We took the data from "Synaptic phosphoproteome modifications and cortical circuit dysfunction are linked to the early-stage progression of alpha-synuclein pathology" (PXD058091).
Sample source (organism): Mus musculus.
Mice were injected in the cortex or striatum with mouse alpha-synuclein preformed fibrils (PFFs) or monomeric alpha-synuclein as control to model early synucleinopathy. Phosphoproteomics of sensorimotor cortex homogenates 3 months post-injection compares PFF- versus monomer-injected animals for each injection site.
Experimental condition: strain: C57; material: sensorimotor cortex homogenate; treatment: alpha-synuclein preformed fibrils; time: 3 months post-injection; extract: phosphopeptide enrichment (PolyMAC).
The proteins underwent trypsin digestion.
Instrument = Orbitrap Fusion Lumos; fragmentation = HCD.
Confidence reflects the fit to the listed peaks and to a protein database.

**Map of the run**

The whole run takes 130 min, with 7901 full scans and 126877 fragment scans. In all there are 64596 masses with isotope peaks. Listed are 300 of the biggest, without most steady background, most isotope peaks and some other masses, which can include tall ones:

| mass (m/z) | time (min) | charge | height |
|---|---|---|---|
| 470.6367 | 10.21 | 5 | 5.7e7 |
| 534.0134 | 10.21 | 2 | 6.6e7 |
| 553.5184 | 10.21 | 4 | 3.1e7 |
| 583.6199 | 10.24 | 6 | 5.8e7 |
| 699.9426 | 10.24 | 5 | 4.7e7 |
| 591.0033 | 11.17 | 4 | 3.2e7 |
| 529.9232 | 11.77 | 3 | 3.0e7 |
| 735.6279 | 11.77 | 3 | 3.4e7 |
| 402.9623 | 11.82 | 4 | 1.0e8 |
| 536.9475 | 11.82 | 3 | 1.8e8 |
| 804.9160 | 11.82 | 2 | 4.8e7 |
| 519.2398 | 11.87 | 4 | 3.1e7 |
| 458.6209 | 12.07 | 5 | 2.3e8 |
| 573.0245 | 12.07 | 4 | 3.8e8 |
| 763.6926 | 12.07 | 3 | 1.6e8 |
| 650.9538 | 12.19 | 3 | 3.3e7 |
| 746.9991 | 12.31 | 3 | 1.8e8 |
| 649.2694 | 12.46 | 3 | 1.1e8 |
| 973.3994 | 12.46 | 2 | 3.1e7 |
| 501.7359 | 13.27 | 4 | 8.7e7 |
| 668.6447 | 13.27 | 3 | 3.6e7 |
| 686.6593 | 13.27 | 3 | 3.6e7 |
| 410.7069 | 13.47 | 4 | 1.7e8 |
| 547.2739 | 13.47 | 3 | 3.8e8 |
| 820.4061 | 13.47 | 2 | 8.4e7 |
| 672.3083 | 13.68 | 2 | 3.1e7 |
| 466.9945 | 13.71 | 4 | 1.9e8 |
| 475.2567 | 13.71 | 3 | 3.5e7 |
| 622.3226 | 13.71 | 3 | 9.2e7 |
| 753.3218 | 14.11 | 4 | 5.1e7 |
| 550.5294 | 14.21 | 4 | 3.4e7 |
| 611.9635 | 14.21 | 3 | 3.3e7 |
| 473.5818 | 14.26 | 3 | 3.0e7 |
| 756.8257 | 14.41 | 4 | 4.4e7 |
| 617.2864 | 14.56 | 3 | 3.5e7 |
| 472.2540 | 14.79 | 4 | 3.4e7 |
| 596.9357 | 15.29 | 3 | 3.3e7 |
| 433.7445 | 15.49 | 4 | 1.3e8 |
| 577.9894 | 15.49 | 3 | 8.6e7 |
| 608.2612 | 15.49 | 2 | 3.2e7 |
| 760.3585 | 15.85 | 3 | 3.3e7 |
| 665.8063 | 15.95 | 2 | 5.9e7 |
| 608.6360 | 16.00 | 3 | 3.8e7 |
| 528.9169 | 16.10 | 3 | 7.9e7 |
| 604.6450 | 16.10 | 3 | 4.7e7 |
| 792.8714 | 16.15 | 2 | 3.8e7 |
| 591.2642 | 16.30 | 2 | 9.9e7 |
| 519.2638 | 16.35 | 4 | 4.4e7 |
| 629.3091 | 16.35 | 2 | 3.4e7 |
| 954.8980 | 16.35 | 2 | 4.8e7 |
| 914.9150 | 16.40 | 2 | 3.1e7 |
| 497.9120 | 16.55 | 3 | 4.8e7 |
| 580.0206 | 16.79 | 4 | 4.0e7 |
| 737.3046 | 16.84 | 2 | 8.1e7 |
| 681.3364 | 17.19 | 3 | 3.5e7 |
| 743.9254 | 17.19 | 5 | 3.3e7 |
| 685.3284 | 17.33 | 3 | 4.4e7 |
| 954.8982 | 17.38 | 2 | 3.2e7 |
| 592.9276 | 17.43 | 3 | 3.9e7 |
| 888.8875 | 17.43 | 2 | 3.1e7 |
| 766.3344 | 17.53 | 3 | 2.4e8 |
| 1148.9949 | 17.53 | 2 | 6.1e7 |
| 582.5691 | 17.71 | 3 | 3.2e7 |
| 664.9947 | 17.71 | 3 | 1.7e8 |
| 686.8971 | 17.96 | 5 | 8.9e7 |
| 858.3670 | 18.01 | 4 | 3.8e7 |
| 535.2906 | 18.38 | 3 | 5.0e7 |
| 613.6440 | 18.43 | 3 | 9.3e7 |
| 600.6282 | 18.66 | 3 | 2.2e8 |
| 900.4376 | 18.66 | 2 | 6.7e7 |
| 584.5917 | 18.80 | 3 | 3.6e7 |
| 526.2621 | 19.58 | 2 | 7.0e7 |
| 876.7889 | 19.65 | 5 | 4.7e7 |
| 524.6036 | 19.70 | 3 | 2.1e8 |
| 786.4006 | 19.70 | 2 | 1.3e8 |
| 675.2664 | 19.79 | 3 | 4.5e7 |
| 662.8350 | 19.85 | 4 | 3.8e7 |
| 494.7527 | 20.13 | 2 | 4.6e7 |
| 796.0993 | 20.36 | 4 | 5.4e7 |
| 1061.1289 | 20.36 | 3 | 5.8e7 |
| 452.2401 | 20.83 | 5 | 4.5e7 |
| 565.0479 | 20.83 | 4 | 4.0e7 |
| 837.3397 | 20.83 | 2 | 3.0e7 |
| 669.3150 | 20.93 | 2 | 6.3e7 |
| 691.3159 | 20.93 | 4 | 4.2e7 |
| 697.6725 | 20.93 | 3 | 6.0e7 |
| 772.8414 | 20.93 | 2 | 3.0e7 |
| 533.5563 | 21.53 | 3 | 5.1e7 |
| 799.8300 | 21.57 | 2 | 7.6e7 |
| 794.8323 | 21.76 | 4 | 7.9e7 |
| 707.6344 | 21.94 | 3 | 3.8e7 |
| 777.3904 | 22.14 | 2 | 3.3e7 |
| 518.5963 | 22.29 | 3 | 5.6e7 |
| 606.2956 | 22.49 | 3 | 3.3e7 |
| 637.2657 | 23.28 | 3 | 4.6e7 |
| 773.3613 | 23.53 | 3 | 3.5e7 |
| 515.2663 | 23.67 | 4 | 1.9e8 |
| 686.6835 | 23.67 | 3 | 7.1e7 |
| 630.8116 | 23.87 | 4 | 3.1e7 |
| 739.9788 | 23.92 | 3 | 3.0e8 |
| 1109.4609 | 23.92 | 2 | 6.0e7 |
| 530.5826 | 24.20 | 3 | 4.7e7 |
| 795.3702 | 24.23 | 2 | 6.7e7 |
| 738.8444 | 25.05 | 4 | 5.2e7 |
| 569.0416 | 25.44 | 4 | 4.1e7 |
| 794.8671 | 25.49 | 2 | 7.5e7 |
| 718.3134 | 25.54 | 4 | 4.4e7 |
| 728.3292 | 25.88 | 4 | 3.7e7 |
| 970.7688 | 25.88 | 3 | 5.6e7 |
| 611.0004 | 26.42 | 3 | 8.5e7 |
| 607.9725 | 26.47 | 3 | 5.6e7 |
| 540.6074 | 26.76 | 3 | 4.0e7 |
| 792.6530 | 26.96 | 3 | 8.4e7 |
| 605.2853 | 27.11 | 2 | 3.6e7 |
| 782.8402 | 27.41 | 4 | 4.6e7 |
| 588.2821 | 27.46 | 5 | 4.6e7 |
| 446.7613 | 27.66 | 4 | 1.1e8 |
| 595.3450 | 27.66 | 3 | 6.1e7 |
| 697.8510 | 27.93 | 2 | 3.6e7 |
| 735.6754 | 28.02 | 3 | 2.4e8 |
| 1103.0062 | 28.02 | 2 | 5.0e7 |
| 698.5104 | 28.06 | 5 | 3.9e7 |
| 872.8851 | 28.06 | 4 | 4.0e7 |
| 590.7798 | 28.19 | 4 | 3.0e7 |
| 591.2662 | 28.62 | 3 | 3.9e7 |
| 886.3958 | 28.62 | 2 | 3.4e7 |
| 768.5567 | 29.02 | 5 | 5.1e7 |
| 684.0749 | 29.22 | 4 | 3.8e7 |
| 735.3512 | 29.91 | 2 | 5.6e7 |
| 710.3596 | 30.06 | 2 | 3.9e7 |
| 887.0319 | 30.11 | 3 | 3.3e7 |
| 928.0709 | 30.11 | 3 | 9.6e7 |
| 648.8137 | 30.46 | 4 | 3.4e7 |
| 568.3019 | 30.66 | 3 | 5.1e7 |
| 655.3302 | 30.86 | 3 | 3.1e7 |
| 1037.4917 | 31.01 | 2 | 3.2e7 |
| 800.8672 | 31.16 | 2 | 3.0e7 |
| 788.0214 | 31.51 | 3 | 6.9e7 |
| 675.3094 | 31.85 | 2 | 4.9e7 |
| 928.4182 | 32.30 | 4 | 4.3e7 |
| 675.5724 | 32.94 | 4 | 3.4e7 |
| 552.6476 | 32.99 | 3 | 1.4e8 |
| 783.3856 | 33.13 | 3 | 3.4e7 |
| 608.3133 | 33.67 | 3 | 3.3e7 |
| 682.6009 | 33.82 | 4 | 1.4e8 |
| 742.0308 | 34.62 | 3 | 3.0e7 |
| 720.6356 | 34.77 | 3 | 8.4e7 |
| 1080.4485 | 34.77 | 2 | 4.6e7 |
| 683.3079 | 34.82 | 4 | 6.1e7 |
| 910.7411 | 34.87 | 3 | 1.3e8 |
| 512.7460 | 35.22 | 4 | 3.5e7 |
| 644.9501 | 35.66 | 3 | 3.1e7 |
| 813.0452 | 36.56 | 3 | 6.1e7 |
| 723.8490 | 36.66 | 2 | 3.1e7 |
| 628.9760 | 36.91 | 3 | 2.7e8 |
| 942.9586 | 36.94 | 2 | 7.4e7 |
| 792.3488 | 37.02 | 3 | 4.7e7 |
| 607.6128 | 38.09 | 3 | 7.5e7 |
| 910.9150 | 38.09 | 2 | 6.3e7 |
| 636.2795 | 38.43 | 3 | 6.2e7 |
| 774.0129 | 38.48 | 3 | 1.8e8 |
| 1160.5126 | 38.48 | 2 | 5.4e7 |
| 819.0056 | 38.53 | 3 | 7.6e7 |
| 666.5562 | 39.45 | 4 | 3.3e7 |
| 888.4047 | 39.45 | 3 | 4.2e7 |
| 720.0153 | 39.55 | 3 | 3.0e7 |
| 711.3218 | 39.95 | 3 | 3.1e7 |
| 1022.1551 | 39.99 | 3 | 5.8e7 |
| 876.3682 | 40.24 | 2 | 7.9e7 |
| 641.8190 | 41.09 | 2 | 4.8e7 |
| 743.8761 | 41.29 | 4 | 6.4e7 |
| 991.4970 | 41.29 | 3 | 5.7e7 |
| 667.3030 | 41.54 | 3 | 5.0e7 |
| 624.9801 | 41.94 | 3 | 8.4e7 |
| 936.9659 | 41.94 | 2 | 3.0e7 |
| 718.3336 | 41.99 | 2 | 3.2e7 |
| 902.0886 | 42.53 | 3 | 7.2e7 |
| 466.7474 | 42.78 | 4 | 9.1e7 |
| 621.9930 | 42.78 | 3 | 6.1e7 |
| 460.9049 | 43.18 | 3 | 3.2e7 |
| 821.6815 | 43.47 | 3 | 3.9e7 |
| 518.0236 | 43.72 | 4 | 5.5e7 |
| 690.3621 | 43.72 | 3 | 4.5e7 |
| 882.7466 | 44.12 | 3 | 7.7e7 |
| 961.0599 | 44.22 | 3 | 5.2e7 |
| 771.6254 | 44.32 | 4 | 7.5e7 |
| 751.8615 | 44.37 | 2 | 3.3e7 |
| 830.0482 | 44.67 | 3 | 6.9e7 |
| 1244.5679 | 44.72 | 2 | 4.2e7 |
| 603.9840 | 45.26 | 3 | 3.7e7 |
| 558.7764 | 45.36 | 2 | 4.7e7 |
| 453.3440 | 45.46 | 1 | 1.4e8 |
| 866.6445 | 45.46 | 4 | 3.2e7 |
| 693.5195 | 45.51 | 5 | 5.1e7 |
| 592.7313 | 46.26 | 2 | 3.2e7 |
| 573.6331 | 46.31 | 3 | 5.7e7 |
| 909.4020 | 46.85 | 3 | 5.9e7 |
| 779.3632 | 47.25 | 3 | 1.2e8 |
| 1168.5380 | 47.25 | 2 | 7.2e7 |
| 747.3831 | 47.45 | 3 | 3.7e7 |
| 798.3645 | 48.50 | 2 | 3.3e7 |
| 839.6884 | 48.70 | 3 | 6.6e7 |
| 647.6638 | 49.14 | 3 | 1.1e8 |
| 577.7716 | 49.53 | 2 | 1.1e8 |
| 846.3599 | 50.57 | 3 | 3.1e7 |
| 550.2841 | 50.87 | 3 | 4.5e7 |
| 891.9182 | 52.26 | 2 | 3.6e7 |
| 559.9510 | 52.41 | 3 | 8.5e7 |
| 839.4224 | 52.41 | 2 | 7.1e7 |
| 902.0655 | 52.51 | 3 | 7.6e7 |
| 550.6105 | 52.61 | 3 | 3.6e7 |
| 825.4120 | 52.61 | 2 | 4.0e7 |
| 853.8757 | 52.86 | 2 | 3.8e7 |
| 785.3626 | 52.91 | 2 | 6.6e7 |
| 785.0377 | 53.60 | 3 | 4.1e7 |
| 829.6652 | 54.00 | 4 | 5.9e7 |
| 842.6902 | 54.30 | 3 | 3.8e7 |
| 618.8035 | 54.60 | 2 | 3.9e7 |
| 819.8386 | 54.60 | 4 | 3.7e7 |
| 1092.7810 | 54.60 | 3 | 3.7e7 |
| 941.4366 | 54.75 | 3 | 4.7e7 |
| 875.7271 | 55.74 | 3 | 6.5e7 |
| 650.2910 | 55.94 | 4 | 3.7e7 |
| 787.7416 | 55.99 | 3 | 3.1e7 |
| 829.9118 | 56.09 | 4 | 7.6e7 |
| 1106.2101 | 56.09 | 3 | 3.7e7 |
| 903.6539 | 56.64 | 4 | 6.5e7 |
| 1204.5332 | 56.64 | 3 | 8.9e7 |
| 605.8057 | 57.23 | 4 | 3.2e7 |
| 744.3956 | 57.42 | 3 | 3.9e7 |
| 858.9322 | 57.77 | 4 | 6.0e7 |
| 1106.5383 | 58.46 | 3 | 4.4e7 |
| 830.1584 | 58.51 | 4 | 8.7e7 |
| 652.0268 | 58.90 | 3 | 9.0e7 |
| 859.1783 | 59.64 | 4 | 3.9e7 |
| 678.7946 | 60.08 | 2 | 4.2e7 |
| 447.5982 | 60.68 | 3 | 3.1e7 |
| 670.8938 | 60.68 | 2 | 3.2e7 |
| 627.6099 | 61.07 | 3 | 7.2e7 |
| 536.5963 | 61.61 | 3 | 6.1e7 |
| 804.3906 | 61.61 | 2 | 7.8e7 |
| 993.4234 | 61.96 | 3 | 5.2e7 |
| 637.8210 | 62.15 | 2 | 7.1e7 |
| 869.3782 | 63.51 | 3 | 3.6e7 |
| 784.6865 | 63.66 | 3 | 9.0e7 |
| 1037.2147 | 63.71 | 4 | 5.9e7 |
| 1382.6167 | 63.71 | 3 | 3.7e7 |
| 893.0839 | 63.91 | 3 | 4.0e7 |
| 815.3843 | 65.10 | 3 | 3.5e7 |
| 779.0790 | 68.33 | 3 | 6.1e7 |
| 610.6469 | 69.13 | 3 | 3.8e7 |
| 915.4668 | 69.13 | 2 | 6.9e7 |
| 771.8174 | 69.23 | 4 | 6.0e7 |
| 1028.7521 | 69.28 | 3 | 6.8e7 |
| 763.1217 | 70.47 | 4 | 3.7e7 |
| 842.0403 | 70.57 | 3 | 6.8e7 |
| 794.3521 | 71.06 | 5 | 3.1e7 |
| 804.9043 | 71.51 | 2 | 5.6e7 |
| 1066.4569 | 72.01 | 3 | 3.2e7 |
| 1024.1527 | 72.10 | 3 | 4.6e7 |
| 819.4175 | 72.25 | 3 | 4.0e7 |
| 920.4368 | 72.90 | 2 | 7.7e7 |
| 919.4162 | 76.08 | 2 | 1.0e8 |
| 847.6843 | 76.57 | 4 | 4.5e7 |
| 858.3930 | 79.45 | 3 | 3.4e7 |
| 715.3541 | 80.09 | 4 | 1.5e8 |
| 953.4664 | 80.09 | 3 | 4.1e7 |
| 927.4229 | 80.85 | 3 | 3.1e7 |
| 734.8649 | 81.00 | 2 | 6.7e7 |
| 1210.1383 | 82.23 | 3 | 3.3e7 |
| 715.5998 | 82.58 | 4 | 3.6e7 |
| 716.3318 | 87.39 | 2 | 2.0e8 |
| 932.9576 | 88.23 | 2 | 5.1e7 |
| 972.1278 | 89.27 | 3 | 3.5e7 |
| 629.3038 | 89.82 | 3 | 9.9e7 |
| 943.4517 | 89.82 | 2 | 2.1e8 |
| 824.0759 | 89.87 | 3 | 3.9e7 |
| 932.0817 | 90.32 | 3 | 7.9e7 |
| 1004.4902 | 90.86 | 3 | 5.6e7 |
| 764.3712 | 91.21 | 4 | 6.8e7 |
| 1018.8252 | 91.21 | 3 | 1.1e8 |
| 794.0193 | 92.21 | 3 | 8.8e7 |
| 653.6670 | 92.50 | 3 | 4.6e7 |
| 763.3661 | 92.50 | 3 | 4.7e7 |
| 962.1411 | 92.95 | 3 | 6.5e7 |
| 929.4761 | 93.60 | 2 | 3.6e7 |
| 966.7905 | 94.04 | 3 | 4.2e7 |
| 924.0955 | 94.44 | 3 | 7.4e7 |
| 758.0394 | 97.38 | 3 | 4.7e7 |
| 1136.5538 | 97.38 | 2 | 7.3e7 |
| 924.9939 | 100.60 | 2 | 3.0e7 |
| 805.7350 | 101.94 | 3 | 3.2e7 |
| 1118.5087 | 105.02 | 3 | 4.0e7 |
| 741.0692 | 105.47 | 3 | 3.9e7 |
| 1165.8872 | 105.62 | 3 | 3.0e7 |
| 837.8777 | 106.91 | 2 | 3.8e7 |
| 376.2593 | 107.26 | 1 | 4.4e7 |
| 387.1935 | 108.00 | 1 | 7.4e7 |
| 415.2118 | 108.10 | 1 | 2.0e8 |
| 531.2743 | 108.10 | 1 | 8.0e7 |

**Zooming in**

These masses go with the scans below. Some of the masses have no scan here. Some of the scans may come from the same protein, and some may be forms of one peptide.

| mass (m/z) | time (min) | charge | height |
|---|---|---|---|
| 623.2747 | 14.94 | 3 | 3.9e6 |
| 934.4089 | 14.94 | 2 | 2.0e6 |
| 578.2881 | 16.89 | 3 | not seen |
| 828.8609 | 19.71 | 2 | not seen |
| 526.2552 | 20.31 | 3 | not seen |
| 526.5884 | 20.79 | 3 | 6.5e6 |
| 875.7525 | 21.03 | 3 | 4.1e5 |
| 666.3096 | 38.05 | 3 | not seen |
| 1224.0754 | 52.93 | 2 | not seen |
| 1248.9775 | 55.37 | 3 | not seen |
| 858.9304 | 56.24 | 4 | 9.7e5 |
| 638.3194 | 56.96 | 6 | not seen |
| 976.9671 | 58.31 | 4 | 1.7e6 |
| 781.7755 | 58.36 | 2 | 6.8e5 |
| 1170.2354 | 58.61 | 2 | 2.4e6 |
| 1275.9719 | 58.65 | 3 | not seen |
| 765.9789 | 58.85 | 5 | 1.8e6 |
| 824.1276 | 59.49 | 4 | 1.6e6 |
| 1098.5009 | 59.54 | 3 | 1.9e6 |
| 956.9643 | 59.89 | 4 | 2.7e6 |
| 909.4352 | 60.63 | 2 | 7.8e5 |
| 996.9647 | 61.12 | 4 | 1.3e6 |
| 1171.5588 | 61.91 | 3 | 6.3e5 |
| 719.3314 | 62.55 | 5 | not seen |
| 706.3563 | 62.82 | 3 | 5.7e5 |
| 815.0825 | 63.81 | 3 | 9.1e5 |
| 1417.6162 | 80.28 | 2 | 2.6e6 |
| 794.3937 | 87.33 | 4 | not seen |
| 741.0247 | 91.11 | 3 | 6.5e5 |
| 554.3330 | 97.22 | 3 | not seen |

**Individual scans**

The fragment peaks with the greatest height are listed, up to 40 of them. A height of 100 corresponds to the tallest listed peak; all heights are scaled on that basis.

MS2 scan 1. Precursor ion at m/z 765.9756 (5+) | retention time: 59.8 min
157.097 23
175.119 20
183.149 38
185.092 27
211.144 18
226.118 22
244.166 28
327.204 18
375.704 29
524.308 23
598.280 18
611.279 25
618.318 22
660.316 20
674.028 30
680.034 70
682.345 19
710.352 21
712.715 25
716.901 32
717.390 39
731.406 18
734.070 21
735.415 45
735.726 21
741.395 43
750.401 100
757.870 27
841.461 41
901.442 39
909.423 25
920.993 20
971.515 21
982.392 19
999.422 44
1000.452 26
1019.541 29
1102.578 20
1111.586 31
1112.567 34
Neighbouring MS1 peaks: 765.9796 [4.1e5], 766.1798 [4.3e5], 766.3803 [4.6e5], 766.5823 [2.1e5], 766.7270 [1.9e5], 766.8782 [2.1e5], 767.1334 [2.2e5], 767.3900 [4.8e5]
Peak assignments: no assignments
First choice: unidentified

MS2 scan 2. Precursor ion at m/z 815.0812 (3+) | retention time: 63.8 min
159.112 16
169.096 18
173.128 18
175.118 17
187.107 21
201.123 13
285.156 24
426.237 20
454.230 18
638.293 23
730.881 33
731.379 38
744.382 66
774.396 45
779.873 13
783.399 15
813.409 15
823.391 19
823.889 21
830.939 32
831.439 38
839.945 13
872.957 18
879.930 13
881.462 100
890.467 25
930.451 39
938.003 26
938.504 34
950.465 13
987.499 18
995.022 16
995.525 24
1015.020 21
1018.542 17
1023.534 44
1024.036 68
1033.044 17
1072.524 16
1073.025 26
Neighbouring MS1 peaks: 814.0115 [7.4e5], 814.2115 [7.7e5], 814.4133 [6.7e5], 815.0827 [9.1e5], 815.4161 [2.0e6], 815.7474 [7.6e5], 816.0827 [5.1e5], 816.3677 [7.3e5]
Peak assignments:
y1: 175.12
y6: 744.38
y13^2: 779.87
y14^2: 823.39
y15^2: 879.93
y16^2: 930.45
y19^2: 1072.52
b2: 187.11
y7-H3PO4: 813.41
y8-H3PO4: 950.47
y13-H3PO4^2: 730.88
y14-H3PO4^2: 774.40
y15-H3PO4^2: 830.94
y16-H3PO4^2: 881.46
y17-H3PO4^2: 938.00
y18-H3PO4^2: 995.02
y19-H3PO4^2: 1023.53
b2-H2O: 169.10
b5-NH3: 454.23
a2: 159.11
int SI-CO: 173.13
int SI: 201.12
int IGN: 285.16
y13-H3PO4^2 13C: 731.38
y14^2 13C: 823.89
y15-H3PO4^2 13C: 831.44
y17-H3PO4^2 13C: 938.50
y18-H3PO4^2 13C: 995.53
y19-H3PO4^2 13C: 1024.04
y19^2 13C: 1073.03
First choice: VSIGNITLSPAVSRHS[Phospho]PVQMNR (confidence 95%)
Source protein: F-BAR domain only protein 2 (Fcho2, Q3UQN2)

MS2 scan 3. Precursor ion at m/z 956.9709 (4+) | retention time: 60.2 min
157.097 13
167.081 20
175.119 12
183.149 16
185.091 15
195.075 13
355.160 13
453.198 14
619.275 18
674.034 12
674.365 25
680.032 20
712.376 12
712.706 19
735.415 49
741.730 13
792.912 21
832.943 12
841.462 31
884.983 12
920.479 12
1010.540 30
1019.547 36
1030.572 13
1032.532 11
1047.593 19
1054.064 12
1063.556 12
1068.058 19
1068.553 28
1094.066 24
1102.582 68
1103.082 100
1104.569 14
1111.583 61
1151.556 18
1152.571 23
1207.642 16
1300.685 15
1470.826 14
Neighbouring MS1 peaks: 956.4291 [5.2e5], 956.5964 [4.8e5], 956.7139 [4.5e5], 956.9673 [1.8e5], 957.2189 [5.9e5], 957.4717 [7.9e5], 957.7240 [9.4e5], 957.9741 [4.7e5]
Peak assignments:
y1: 175.12
y10: 1047.59
y14^2: 735.42
y23^2: 1207.64
y10-NH3: 1030.57
b10-H3PO4: 1032.53
First choice: IAKTPS[Phospho]PPEEPSPLPSPTAS[Phospho]PNHTLAPASPAPVRPR (confidence 10%) or IAKTPS[Phospho]PPEEPSPLPS[Phospho]PTASPNHTLAPASPAPVRPR (confidence 10%) or IAKTPS[Phospho]PPEEPS[Phospho]PLPSPTASPNHTLAPASPAPVRPR (confidence 10%) or IAKT[Phospho]PSPPEEPSPLPSPTAS[Phospho]PNHTLAPASPAPVRPR (confidence 10%)
Source protein: Amphiphysin (Amph, Q7TQF7), if the peptide is right

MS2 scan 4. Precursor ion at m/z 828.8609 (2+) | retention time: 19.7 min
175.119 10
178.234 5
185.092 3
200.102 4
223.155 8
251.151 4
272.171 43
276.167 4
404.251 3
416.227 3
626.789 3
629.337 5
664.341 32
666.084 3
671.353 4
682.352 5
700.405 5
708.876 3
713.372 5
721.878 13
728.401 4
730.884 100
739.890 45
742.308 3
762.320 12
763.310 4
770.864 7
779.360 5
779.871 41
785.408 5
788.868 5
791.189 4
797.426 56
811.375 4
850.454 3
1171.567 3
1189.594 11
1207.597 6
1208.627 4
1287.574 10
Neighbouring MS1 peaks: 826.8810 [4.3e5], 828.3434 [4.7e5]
Peak assignments:
y1: 175.12
y2: 272.17
y6: 762.32
b2: 200.10
b6: 629.34
b7: 728.40
y6-H3PO4: 664.34
b8-H3PO4: 797.43
b12-H3PO4: 1287.57
a7: 700.41
precursor-H3PO4^2: 779.87
First choice: AQTTARVS[Phospho]PPES[Phospho]PR (confidence 90%)
Source protein: Regulating synaptic membrane exocytosis 1 (Rims1, F6VBV0)

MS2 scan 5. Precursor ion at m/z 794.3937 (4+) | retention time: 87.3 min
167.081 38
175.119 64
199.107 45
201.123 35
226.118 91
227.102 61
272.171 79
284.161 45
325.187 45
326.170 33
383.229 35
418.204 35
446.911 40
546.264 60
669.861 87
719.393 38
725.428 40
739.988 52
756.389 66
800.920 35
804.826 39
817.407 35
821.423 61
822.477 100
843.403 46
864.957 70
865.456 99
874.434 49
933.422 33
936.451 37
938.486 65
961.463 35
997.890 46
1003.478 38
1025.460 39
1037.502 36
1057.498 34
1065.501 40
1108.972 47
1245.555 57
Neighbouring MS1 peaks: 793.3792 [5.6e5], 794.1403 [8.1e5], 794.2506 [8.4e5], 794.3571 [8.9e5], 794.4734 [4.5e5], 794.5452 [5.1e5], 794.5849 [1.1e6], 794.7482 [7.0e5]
Peak assignments:
y1: 175.12
y7: 725.43
y8: 822.48
y16^2: 843.40
b2: 201.12
First choice: LSGINEIPRPFS[Phospho]PPVTSNTS[Phospho]PPPTAPLAR at M+1 (confidence 20%) or LSGINEIPRPFS[Phospho]PPVT[Phospho]SNTSPPPTAPLAR at M+1 (confidence 10%) or LSGINEIPRPFS[Phospho]PPVTS[Phospho]NTSPPPTAPLAR at M+1 (confidence 5%) or LS[Phospho]GINEIPRPFS[Phospho]PPVTSNTSPPPTAPLAR at M+1 (confidence 5%)
Source protein: F-BAR domain only protein 2 (Fcho2, Q3UQN2), if the peptide is right

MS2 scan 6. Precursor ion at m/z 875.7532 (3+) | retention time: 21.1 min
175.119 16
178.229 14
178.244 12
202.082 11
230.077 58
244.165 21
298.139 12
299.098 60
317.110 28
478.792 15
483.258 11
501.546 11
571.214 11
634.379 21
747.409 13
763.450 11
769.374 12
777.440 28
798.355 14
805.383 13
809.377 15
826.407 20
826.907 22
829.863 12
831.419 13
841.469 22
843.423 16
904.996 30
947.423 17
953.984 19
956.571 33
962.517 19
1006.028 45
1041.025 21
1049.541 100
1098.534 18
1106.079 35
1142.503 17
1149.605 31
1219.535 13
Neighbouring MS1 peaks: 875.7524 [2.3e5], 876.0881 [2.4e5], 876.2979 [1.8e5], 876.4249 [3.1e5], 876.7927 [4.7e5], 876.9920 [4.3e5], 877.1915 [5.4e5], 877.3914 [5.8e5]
Peak assignments:
y2: 244.17
y5: 634.38
y8: 956.57
y8^2: 478.79
y16^2: 953.98
y19^2: 1098.53
b2: 230.08
b3: 317.11
y16-H3PO4^2: 905.00
y17-H3PO4^2: 962.52
y18-H3PO4^2: 1006.03
y19-H3PO4^2: 1049.54
y20-H3PO4^2: 1106.08
y21-H3PO4^2: 1149.61
b3-H2O: 299.10
a2: 202.08
First choice: NDSLSSDQSESVRPS[Phospho]PPKPHRPK (confidence 75%) or NDSLSSDQS[Phospho]ESVRPSPPKPHRPK (confidence 5%) or NDSLSSDQSES[Phospho]VRPSPPKPHRPK (confidence 5%)
Source protein: Regulating synaptic membrane exocytosis 1 (Rims1, F6VBV0)

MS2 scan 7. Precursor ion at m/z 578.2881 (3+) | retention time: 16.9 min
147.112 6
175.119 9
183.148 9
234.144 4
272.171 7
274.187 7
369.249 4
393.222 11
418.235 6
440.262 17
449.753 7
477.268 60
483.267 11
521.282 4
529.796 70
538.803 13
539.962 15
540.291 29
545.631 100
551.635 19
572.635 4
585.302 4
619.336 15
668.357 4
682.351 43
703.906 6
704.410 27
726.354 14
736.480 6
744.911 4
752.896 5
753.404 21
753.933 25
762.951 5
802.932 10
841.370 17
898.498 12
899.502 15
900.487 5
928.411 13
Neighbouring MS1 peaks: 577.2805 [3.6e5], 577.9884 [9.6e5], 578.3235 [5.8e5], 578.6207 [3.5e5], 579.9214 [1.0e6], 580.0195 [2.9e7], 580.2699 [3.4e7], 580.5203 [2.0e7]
Peak assignments:
y1: 175.12
y2: 272.17
y5: 585.30
y6: 682.35
b7^2: 393.22
b5-H2O: 540.29
b9-H3PO4^2: 477.27
precursor-H3PO4^3: 545.63
First choice: RAQTTARVS[Phospho]PPESPR (confidence 90%)
Source protein: Regulating synaptic membrane exocytosis 1 (Rims1, F6VBV0)

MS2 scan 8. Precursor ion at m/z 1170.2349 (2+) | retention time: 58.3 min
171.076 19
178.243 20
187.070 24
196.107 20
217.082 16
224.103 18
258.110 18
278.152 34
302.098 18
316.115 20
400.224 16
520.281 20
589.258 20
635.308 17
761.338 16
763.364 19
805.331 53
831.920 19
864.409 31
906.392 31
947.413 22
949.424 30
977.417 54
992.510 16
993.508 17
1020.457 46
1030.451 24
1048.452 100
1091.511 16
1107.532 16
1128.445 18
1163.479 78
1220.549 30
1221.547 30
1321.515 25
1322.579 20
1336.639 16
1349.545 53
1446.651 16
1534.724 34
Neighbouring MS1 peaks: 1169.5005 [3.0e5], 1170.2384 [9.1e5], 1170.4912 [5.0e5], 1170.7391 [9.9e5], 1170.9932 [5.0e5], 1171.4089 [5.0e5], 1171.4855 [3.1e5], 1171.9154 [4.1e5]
Peak assignments: no assignments
First choice: not identified

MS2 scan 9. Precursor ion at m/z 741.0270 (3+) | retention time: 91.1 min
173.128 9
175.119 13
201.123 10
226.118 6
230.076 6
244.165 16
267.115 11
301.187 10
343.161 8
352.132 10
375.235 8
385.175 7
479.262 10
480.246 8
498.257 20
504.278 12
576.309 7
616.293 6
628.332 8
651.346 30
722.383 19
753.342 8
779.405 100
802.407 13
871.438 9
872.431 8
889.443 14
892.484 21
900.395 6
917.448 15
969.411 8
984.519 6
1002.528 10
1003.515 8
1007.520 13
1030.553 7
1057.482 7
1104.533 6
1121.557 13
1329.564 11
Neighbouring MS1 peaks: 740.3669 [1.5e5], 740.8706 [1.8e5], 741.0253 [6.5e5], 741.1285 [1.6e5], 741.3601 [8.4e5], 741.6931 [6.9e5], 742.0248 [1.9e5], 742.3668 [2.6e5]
Peak assignments:
y1: 175.12
y3: 375.24
y4: 504.28
y5: 651.35
y6: 722.38
y7: 779.41
y8: 892.48
y9: 1007.52
y10: 1121.56
b12: 1329.56
y10-NH3: 1104.53
b5-H3PO4: 479.26
b6-H3PO4: 576.31
b8-H3PO4: 802.41
b9-H3PO4: 889.44
b9-H2O: 969.41
b10-H3PO4: 1002.53
int SL-CO: 173.13
int SL: 201.12
int ND: 230.08
int LND: 343.16
First choice: [Gln->pyro-Glu]-QGLKS[Phospho]PPESLNDLGAFESLR (confidence 98%)
Source protein: Syndetin (Vps50, Q8CI71)

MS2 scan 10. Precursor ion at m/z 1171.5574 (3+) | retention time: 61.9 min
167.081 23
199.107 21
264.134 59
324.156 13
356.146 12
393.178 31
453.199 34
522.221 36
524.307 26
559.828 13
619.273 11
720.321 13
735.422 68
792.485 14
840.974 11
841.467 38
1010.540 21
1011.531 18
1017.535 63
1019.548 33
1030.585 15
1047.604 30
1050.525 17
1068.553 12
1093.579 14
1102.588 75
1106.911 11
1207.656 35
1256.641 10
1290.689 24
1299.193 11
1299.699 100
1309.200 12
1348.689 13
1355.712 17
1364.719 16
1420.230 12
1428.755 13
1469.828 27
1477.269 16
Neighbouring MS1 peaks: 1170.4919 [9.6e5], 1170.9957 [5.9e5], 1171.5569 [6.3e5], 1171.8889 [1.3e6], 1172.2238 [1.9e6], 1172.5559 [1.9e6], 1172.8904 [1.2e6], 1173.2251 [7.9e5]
Peak assignments:
y7: 792.49
y10: 1047.60
y10^2: 524.31
y11^2: 559.83
y14: 1469.83
y14^2: 735.42
y16^2: 840.97
b2: 199.11
y10-NH3: 1030.59
y20-NH3^2: 1010.54
y22-NH3^2: 1102.59
y24-NH3^2: 1207.66
y26-H3PO4^2: 1299.19
b7-H3PO4: 720.32
int PPE: 324.16
int PEE: 356.15
int PPEE: 453.20
First choice: TPS[Phospho]PPEEPS[Phospho]PLPSPTASPNHTLAPASPAPVRPR (confidence 15%) or TPS[Phospho]PPEEPSPLPS[Phospho]PTASPNHTLAPASPAPVRPR (confidence 15%) or TPS[Phospho]PPEEPSPLPSPTAS[Phospho]PNHTLAPASPAPVRPR (confidence 15%)
Source protein: Amphiphysin (Amph, Q7TQF7), if the peptide is right

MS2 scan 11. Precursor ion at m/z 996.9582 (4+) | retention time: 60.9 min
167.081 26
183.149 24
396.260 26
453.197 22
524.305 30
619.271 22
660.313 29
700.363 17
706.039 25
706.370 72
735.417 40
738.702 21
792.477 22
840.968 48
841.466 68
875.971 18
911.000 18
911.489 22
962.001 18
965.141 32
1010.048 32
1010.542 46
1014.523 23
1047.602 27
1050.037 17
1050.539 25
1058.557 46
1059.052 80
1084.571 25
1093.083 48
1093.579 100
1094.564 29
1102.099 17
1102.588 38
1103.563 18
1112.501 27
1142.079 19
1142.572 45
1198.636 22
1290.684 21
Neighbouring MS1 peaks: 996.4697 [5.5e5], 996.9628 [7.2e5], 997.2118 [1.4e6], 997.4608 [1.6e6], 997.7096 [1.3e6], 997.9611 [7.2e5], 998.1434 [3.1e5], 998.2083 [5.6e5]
Peak assignments: no assignments
First choice: no peptide assigned

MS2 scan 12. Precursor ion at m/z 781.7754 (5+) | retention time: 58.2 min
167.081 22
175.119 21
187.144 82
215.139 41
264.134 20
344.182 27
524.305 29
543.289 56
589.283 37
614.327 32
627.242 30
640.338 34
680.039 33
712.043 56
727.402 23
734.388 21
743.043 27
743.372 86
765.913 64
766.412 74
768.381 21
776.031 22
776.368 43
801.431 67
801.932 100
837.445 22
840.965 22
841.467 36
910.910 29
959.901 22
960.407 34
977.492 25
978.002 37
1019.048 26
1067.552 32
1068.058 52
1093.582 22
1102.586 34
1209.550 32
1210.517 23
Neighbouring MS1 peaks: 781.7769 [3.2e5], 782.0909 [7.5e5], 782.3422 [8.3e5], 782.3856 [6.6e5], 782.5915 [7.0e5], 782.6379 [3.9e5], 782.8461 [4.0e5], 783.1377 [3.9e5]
Peak assignments:
y1: 175.12
y10^2: 524.31
y16^2: 840.97
y20^2: 1019.05
b11-H2O: 1209.55
b11-NH3: 1210.52
y16^2 13C: 841.47
First choice: IAKTPS[Phospho]PPEEPS[Phospho]PLPS[Phospho]PTASPNHTLAPASPAPVRPR (confidence 15%) or IAKT[Phospho]PS[Phospho]PPEEPSPLPS[Phospho]PTASPNHTLAPASPAPVRPR (confidence 10%) or IAKT[Phospho]PS[Phospho]PPEEPS[Phospho]PLPSPTASPNHTLAPASPAPVRPR (confidence 10%) or IAKT[Phospho]PSPPEEPS[Phospho]PLPS[Phospho]PTASPNHTLAPASPAPVRPR (confidence 5%)
Source protein: Amphiphysin (Amph, Q7TQF7), if the peptide is right

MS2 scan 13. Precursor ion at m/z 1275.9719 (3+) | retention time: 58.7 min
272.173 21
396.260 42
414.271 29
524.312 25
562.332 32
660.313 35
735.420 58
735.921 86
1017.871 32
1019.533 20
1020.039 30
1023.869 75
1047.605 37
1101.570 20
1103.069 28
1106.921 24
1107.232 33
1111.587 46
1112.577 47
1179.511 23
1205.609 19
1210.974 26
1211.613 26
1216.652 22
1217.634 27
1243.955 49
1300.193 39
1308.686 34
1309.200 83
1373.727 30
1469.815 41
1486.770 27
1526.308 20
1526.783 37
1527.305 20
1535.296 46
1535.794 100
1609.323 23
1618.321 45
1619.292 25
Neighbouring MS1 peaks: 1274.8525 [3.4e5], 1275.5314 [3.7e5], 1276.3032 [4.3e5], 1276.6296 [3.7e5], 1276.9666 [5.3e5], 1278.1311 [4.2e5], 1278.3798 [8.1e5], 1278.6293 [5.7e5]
Peak assignments:
y2: 272.17
y10: 1047.61
y10^2: 524.31
y14: 1469.82
y14^2: 735.42
b4: 414.27
b4-H2O: 396.26
b6-H2O: 660.31
y14^2 13C: 735.92
First choice: IAKTPS[Phospho]PPEEPS[Phospho]PLPSPTASPNHTLAPASPAPVRPR at M+1 (confidence 10%) or IAKTPS[Phospho]PPEEPSPLPSPTAS[Phospho]PNHTLAPASPAPVRPR at M+1 (confidence 10%) or IAKTPS[Phospho]PPEEPSPLPS[Phospho]PTASPNHTLAPASPAPVRPR at M+1 (confidence 10%) or IAKT[Phospho]PS[Phospho]PPEEPSPLPSPTASPNHTLAPASPAPVRPR at M+1 (confidence 10%)
Source protein: Amphiphysin (Amph, Q7TQF7), if the peptide is right

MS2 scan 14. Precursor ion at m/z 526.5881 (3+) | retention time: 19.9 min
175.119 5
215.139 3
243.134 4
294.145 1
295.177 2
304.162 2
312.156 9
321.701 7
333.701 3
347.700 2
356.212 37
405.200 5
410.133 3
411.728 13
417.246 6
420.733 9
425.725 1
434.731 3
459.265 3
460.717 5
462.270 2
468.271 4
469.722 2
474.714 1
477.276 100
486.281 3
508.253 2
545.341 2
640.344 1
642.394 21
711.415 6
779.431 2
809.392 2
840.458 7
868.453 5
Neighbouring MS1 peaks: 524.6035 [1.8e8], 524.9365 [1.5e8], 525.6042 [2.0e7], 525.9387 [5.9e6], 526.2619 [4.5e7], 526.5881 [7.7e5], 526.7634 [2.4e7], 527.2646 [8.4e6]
Peak assignments: no assignments
First choice: unassigned

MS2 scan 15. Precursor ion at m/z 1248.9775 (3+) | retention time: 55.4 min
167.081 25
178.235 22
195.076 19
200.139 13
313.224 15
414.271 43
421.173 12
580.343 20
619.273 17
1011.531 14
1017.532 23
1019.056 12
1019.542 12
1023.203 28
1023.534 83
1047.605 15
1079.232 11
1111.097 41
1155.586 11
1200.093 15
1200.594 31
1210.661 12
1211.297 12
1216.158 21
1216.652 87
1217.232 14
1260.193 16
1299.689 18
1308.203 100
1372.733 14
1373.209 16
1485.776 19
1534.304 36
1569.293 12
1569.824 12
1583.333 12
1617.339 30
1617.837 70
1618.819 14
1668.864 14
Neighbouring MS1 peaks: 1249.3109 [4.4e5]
Peak assignments:
y10: 1047.61
y20^2: 1019.06
y22^2: 1111.10
y24^2: 1216.16
y26^2: 1308.20
y27^2: 1372.73
y29^2: 1485.78
y30^2: 1534.30
b3: 313.22
b4: 414.27
y26-NH3^2: 1299.69
y32-H3PO4^2: 1617.34
b6-H3PO4: 580.34
y32-H3PO4^2 13C: 1617.84
First choice: IAKTPS[Phospho]PPEEPSPLPSPTASPNHTLAPASPAPVRPR (confidence 90%)
Source protein: Amphiphysin (Amph, Q7TQF7)

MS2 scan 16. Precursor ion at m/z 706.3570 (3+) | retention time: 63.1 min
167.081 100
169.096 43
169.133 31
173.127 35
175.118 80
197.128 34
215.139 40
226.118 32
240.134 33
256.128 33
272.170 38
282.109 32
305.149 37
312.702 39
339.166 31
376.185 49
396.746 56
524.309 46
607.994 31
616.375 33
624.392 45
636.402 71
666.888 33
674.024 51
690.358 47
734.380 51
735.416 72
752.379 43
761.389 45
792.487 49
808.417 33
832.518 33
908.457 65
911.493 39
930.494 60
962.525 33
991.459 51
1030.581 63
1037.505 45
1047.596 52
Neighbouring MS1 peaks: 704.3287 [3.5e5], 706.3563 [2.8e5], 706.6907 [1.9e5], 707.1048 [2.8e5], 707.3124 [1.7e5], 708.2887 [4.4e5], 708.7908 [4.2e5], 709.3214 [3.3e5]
Peak assignments:
y1: 175.12
y2: 272.17
y5: 624.39
y5^2: 312.70
y7: 792.49
y7^2: 396.75
y10: 1047.60
y10^2: 524.31
y12^2: 616.38
y13^2: 666.89
y14^2: 735.42
y10-NH3: 1030.58
b4-H3PO4: 339.17
int APA: 240.13
int PAS: 256.13
First choice: PTAS[Phospho]PNHTLAPASPAPVRPR (confidence 70%) or PT[Phospho]ASPNHTLAPASPAPVRPR (confidence 20%)
Source protein: Amphiphysin (Amph, Q7TQF7)

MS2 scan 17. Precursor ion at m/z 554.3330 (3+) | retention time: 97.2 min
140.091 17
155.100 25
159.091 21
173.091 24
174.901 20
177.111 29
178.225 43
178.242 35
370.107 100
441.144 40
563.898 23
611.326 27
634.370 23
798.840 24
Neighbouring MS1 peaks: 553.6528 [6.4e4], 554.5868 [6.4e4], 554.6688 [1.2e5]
Peak assignments:
y11^2: 634.37
First choice: KPPAPPPKILSEKMK (confidence 50%)
Source protein: Pleckstrin homology domain-containing family O member 2 (Plekho2, Q8K124), if the peptide is right

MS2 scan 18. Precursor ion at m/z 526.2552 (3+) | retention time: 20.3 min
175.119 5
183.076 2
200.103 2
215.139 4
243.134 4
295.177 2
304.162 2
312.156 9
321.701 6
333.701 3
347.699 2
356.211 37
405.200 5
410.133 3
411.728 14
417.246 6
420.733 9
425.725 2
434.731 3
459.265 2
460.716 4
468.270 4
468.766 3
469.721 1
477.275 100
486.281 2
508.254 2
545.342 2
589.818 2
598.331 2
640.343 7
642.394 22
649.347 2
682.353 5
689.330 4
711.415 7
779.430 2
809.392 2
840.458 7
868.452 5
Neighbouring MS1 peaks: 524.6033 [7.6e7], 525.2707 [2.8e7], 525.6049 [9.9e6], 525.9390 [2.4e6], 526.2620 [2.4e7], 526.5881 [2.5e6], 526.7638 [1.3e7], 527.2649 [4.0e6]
Against scan 4, this peptide measures about 79.96 Da lighter. Recurring here: scan 4's b2 and y1. Moved by the same mass: scan 4's y6 to 682.35.
Peak assignments:
y1: 175.12
y6: 682.35
y12^2: 689.33
b2: 200.10
y8-H3PO4^2: 425.73
y11-H3PO4^2: 589.82
y12-H3PO4^2: 640.34
b2-NH3: 183.08
First choice: AQTTARVS[Phospho]PPESPR (confidence 75%) or AQTT[Phospho]ARVSPPESPR (confidence 10%)
Source protein: Regulating synaptic membrane exocytosis 1 (Rims1, F6VBV0)

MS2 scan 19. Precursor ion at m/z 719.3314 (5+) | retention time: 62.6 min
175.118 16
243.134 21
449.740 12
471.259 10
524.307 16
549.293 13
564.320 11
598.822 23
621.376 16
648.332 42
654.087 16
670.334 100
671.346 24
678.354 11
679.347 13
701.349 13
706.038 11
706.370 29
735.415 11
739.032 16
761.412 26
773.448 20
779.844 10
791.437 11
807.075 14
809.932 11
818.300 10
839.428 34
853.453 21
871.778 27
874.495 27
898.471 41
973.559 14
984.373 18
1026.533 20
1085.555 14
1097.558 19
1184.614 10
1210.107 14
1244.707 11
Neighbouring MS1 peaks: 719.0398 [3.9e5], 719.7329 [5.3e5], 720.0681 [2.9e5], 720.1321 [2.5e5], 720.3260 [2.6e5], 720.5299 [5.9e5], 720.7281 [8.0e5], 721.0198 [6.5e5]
Peak assignments: no assignments
First choice: not identified

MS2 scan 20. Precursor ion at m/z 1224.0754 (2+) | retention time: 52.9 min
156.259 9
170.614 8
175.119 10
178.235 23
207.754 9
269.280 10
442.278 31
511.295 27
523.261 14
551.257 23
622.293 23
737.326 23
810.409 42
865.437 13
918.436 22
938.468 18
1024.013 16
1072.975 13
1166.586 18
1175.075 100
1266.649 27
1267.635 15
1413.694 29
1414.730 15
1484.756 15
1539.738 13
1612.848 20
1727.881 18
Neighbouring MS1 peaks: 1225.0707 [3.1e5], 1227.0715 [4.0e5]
Peak assignments:
y1: 175.12
y4: 442.28
b5: 551.26
b6: 622.29
b7: 737.33
y5-H3PO4: 511.30
y8-H3PO4: 810.41
y10-H3PO4: 938.47
y13-H3PO4: 1266.65
y15-H3PO4: 1484.76
y16-H3PO4: 1612.85
y17-H3PO4: 1727.88
b9-H2O: 918.44
a5: 523.26
precursor-H3PO4^2: 1175.08
First choice: LGDQHADKAFSIQGAPSDS[Phospho]GPLR (confidence 95%) or LGDQHADKAFSIQGAPS[Phospho]DSGPLR (confidence 5%)
Source protein: Amphiphysin (Amph, Q7TQF7)

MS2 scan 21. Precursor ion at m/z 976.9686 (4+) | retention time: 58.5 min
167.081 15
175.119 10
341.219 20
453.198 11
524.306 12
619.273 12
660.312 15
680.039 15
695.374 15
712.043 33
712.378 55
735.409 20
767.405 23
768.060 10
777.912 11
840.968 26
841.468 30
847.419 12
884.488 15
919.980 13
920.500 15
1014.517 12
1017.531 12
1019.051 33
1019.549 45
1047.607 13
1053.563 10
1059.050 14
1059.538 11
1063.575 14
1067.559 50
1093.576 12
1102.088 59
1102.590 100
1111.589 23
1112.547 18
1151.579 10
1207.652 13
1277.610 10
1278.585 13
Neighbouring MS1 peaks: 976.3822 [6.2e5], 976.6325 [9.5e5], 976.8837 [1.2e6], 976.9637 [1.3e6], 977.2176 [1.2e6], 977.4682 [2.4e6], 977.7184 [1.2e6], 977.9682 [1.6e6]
Peak assignments:
y1: 175.12
y10: 1047.61
y10^2: 524.31
y16^2: 840.97
y17^2: 884.49
y20^2: 1019.05
y21-H3PO4^2: 1053.56
y22-H3PO4^2: 1102.09
b6-H3PO4: 660.31
int PPEE: 453.20
y16^2 13C: 841.47
y20^2 13C: 1019.55
y22-H3PO4^2 13C: 1102.59
First choice: IAKT[Phospho]PS[Phospho]PPEEPSPLPS[Phospho]PTASPNHTLAPASPAPVRPR (confidence 60%) or IAKT[Phospho]PSPPEEPS[Phospho]PLPS[Phospho]PTASPNHTLAPASPAPVRPR (confidence 15%) or IAKTPS[Phospho]PPEEPS[Phospho]PLPS[Phospho]PTASPNHTLAPASPAPVRPR (confidence 10%)
Source protein: Amphiphysin (Amph, Q7TQF7)

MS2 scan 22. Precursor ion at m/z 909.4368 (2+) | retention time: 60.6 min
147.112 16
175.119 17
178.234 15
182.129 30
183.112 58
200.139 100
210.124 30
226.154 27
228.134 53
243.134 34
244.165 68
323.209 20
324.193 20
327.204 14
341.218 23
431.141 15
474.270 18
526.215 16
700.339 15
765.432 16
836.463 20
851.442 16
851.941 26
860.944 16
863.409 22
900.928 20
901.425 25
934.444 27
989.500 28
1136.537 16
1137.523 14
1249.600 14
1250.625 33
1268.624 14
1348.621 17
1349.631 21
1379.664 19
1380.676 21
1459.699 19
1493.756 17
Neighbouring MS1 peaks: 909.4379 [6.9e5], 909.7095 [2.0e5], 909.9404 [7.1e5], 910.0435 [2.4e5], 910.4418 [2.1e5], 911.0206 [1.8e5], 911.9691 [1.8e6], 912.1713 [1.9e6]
Peak assignments:
y1: 147.11
y2: 244.17
y5: 700.34
y6: 863.41
y7: 934.44
y11: 1348.62
b2: 228.13
b3: 341.22
y2-H2O: 226.15
y3-H3PO4: 327.20
y4-H3PO4: 474.27
y6-H3PO4: 765.43
y7-H3PO4: 836.46
b2-H2O: 210.12
b3-H2O: 323.21
b3-NH3: 324.19
a2: 200.14
precursor-NH3^2: 900.93
int LE: 243.13
int EGED: 431.14
precursor-NH3^2 13C: 901.43
y11 13C: 1349.63
First choice: QVLEGEDIAYKFT[Phospho]PK (confidence 99%)
Source protein: Lamin-B2 (Lmnb2, P21619)

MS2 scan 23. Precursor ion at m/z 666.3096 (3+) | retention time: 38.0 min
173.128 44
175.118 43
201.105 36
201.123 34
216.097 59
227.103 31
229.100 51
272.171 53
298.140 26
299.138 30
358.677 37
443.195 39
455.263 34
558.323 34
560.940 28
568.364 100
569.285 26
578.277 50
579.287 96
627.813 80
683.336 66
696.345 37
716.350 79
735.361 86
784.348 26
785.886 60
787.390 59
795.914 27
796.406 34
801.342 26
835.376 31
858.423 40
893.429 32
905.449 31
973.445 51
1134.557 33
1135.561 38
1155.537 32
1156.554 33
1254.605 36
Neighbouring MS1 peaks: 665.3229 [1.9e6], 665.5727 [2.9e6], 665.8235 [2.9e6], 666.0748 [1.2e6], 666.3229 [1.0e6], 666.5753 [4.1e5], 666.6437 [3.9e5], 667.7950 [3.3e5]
Peak assignments:
y1: 175.12
y2: 272.17
y5: 579.29
y6: 716.35
y6^2: 358.68
y7: 787.39
y8: 858.42
y9: 973.45
y14^2: 784.35
b2: 201.12
y11-H3PO4^2: 578.28
y12-H3PO4^2: 627.81
y14-H3PO4^2: 735.36
y15-H3PO4^2: 785.89
y17-H3PO4^2: 893.43
a2: 173.13
int SQ: 216.10
First choice: ISQTSQVS[Phospho]IDAAHGYSPR (confidence 99%)
Source protein: Ryanodine receptor 2 (Ryr2, E9Q401)

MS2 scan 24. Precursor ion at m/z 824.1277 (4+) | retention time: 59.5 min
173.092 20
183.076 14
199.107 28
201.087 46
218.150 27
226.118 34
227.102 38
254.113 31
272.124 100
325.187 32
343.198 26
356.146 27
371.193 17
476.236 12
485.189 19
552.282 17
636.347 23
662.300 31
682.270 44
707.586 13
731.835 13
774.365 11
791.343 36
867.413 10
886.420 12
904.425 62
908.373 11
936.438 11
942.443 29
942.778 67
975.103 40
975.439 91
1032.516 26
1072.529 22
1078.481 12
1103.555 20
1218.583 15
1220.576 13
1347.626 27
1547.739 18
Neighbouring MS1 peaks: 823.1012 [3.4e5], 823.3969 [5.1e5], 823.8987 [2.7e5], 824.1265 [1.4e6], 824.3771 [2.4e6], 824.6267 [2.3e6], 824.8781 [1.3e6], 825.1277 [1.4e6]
Peak assignments:
y2: 218.15
y4: 476.24
y6: 662.30
y7: 791.34
y8: 904.43
y9: 1032.52
y10: 1103.56
y10^2: 552.28
y11: 1218.58
y12: 1347.63
y14: 1547.74
y19^2: 1072.53
y26^3: 975.10
b2: 201.09
b3: 272.12
b4: 371.19
y8-H2O: 886.42
b2-H2O: 183.08
b3-H2O: 254.11
a2: 173.09
a4: 343.20
int PE-CO: 199.11
int PE: 227.10
int PEE: 356.15
int PEEE: 485.19
y26^3 13C: 975.44
First choice: EAAVPEEEGGT[Phospho]PEKEISIEDAKLEGEEEAK (confidence 90%)
Source protein: Ryanodine receptor 2 (Ryr2, E9Q401)

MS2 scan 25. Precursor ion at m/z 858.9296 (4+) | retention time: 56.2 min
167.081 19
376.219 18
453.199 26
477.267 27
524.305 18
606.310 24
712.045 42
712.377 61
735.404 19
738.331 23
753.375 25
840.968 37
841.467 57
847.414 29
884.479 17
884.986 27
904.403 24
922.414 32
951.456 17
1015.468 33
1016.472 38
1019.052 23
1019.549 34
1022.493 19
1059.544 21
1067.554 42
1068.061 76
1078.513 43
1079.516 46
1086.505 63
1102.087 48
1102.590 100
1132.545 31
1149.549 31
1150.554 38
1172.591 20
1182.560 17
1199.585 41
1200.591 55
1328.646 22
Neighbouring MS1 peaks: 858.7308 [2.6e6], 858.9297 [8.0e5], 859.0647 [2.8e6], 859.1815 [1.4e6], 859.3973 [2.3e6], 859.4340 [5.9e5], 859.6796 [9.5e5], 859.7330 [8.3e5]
Peak assignments:
y10^2: 524.31
y16^2: 840.97
y17^2: 884.48
y20^2: 1019.05
b7: 738.33
b9: 922.41
b11: 1132.55
y22-H3PO4^2: 1102.09
b9-H2O: 904.40
y16^2 13C: 841.47
y17^2 13C: 884.99
y20^2 13C: 1019.55
y22-H3PO4^2 13C: 1102.59
First choice: TPSPPEEPSPLPS[Phospho]PTASPNHTLAPASPAPVRPR (confidence 60%)
Source protein: Amphiphysin (Amph, Q7TQF7), if the peptide is right

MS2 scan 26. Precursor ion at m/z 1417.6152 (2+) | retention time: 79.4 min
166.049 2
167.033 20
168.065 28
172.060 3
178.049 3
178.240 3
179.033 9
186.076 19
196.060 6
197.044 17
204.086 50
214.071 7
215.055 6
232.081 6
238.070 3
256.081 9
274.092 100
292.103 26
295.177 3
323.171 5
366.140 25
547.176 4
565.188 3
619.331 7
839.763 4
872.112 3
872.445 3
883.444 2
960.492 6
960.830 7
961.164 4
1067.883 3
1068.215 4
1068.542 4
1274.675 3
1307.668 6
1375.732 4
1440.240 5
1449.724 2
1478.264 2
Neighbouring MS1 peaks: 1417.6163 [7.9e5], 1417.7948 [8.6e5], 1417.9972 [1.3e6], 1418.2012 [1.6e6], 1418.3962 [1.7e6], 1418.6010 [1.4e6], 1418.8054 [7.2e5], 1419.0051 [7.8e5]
Peak assignments:
y9: 1068.54
First choice: SSFDYTHDMEAAHMAATAILNLS[Phospho]TR at M+1 (confidence 25%) or SSFDYTHDMEAAHMAATAILNLST[Phospho]R at M+1 (confidence 15%) or SSFDYTHDMEAAHMAAT[Phospho]AILNLSTR at M+1 (confidence 10%) or S[Phospho]SFDYTHDMEAAHMAATAILNLSTR at M+1 (confidence 5%)
Source protein: Myelin transcription factor 1-like protein (Myt1l, P97500), if the peptide is right

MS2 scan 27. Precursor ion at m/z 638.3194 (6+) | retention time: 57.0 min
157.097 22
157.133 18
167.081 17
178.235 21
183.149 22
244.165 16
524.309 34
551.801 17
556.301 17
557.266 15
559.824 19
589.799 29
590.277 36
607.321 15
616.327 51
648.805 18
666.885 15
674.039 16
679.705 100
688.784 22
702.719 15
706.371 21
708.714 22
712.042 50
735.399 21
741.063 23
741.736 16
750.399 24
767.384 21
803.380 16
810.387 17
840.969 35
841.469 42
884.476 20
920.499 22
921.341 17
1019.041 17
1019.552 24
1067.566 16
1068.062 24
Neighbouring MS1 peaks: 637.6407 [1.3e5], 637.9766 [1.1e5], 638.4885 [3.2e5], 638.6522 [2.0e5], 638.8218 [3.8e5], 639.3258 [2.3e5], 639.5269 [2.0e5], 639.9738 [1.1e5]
Peak assignments:
y10^2: 524.31
y11^2: 559.82
y13^2: 666.89
y16^2: 840.97
y17^2: 884.48
y20^2: 1019.04
y20^3: 679.71
b12-H2O^2: 648.81
a2: 157.13
y16^2 13C: 841.47
First choice: IAKTPS[Phospho]PPEEPSPLPS[Phospho]PTASPNHTLAPASPAPVRPR (confidence 15%) or IAKT[Phospho]PSPPEEPSPLPS[Phospho]PTASPNHTLAPASPAPVRPR (confidence 10%) or IAKTPS[Phospho]PPEEPS[Phospho]PLPSPTASPNHTLAPASPAPVRPR (confidence 10%) or IAKT[Phospho]PS[Phospho]PPEEPSPLPSPTASPNHTLAPASPAPVRPR (confidence 5%)
Source protein: Amphiphysin (Amph, Q7TQF7), if the peptide is right

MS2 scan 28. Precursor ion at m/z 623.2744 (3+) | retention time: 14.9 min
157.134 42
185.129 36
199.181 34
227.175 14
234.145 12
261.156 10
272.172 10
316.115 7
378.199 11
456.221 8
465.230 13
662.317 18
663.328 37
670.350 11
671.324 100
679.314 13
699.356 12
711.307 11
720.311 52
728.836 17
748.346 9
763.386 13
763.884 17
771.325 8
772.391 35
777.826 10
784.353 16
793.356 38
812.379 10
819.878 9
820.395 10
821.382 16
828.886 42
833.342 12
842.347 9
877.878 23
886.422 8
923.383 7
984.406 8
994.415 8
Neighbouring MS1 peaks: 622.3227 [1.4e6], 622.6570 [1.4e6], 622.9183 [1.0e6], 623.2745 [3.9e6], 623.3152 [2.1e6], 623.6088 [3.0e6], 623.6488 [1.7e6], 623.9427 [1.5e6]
Peak assignments:
y2: 234.15
y4: 378.20
y5: 465.23
y7: 663.33
y10: 984.41
y14^2: 720.31
y15^2: 777.83
y16^2: 842.35
b2: 185.13
y10-H3PO4: 886.42
y14-H3PO4^2: 671.32
y14-H2O^2: 711.31
y15-H3PO4^2: 728.84
y16-H3PO4^2: 793.36
y16-H2O^2: 833.34
a2: 157.13
int AED: 316.12
int DPSR: 456.22
First choice: IAEDPSRDGPS[Phospho]PTSGSSK (confidence 95%)
Source protein: Ryanodine receptor 2 (Ryr2, E9Q401)

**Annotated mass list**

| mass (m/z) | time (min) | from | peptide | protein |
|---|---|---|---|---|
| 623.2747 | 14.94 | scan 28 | IAEDPSRDGPS[Phospho]PTSGSSK | Ryr2 |
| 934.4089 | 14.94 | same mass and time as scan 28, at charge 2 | IAEDPSRDGPS[Phospho]PTSGSSK | Ryr2 |
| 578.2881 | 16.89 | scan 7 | RAQTTARVS[Phospho]PPESPR | Rims1 |
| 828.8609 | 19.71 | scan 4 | AQTTARVS[Phospho]PPES[Phospho]PR | Rims1 |
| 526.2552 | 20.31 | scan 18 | AQTTARVS[Phospho]PPESPR (site uncertain) | Rims1 |
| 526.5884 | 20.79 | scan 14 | unassigned | - |
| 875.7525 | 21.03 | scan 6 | NDSLSSDQSESVRPS[Phospho]PPKPHRPK (site uncertain) | Rims1 |
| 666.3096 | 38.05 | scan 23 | ISQTSQVS[Phospho]IDAAHGYSPR | Ryr2 |
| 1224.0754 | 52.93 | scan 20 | LGDQHADKAFSIQGAPSDS[Phospho]GPLR (site uncertain) | Amph |
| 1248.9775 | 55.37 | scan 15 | IAKTPS[Phospho]PPEEPSPLPSPTASPNHTLAPASPAPVRPR | Amph |
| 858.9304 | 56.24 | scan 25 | TPSPPEEPSPLPS[Phospho]PTASPNHTLAPASPAPVRPR (uncertain) | Amph, if the peptide is right |
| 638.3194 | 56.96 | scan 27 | IAKTPS[Phospho]PPEEPSPLPS[Phospho]PTASPNHTLAPASPAPVRPR (only a guess) | Amph, if the peptide is right |
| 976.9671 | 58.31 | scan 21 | IAKT[Phospho]PS[Phospho]PPEEPSPLPS[Phospho]PTASPNHTLAPASPAPVRPR (site uncertain) | Amph |
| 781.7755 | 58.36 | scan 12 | IAKTPS[Phospho]PPEEPS[Phospho]PLPS[Phospho]PTASPNHTLAPASPAPVRPR (only a guess) | Amph, if the peptide is right |
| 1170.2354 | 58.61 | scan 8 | unassigned | - |
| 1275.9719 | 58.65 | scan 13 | IAKTPS[Phospho]PPEEPS[Phospho]PLPSPTASPNHTLAPASPAPVRPR at M+1 (only a guess) | Amph, if the peptide is right |
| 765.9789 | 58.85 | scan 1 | unassigned | - |
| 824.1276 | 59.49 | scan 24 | EAAVPEEEGGT[Phospho]PEKEISIEDAKLEGEEEAK | Ryr2 |
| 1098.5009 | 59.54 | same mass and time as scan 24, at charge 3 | EAAVPEEEGGT[Phospho]PEKEISIEDAKLEGEEEAK | Ryr2 |
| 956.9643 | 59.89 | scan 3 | IAKTPS[Phospho]PPEEPSPLPSPTAS[Phospho]PNHTLAPASPAPVRPR (only a guess) | Amph, if the peptide is right |
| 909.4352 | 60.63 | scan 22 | QVLEGEDIAYKFT[Phospho]PK | Lmnb2 |
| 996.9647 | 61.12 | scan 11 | unassigned | - |
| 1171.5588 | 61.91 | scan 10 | TPS[Phospho]PPEEPS[Phospho]PLPSPTASPNHTLAPASPAPVRPR (only a guess) | Amph, if the peptide is right |
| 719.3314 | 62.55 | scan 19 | unassigned | - |
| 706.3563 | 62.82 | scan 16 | PTAS[Phospho]PNHTLAPASPAPVRPR (site uncertain) | Amph |
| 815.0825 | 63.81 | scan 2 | VSIGNITLSPAVSRHS[Phospho]PVQMNR | Fcho2 |
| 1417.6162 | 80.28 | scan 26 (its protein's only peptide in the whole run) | SSFDYTHDMEAAHMAATAILNLS[Phospho]TR at M+1 (only a guess) | Myt1l, if the peptide is right (rests on one peptide) |
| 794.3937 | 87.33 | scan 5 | LSGINEIPRPFS[Phospho]PPVTSNTS[Phospho]PPPTAPLAR at M+1 (only a guess) | Fcho2, if the peptide is right |
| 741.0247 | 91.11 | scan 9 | [Gln->pyro-Glu]-QGLKS[Phospho]PPESLNDLGAFESLR | Vps50 |
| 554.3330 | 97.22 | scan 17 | KPPAPPPKILSEKMK (only a guess) | Plekho2, if the peptide is right |

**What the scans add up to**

- Scans 4, 6, 7 and 18: 3 peptides of Regulating synaptic membrane exocytosis 1 (Rims1, F6VBV0). These scans cover residues 435-449 and 512-534 of its 1666 residues.
- Scans 15, 16, 20 and 21: 3 peptides of Amphiphysin (Amph, Q7TQF7). These scans cover residues 234-292 of its 686 residues. Scans 3, 10, 12, 13, 25 and 27 may belong here too.
- Scans 23, 24 and 28: 3 peptides of Ryanodine receptor 2 (Ryr2, E9Q401). These scans cover residues 1854-1883, 2352-2369 and 2806-2823 of its 4966 residues.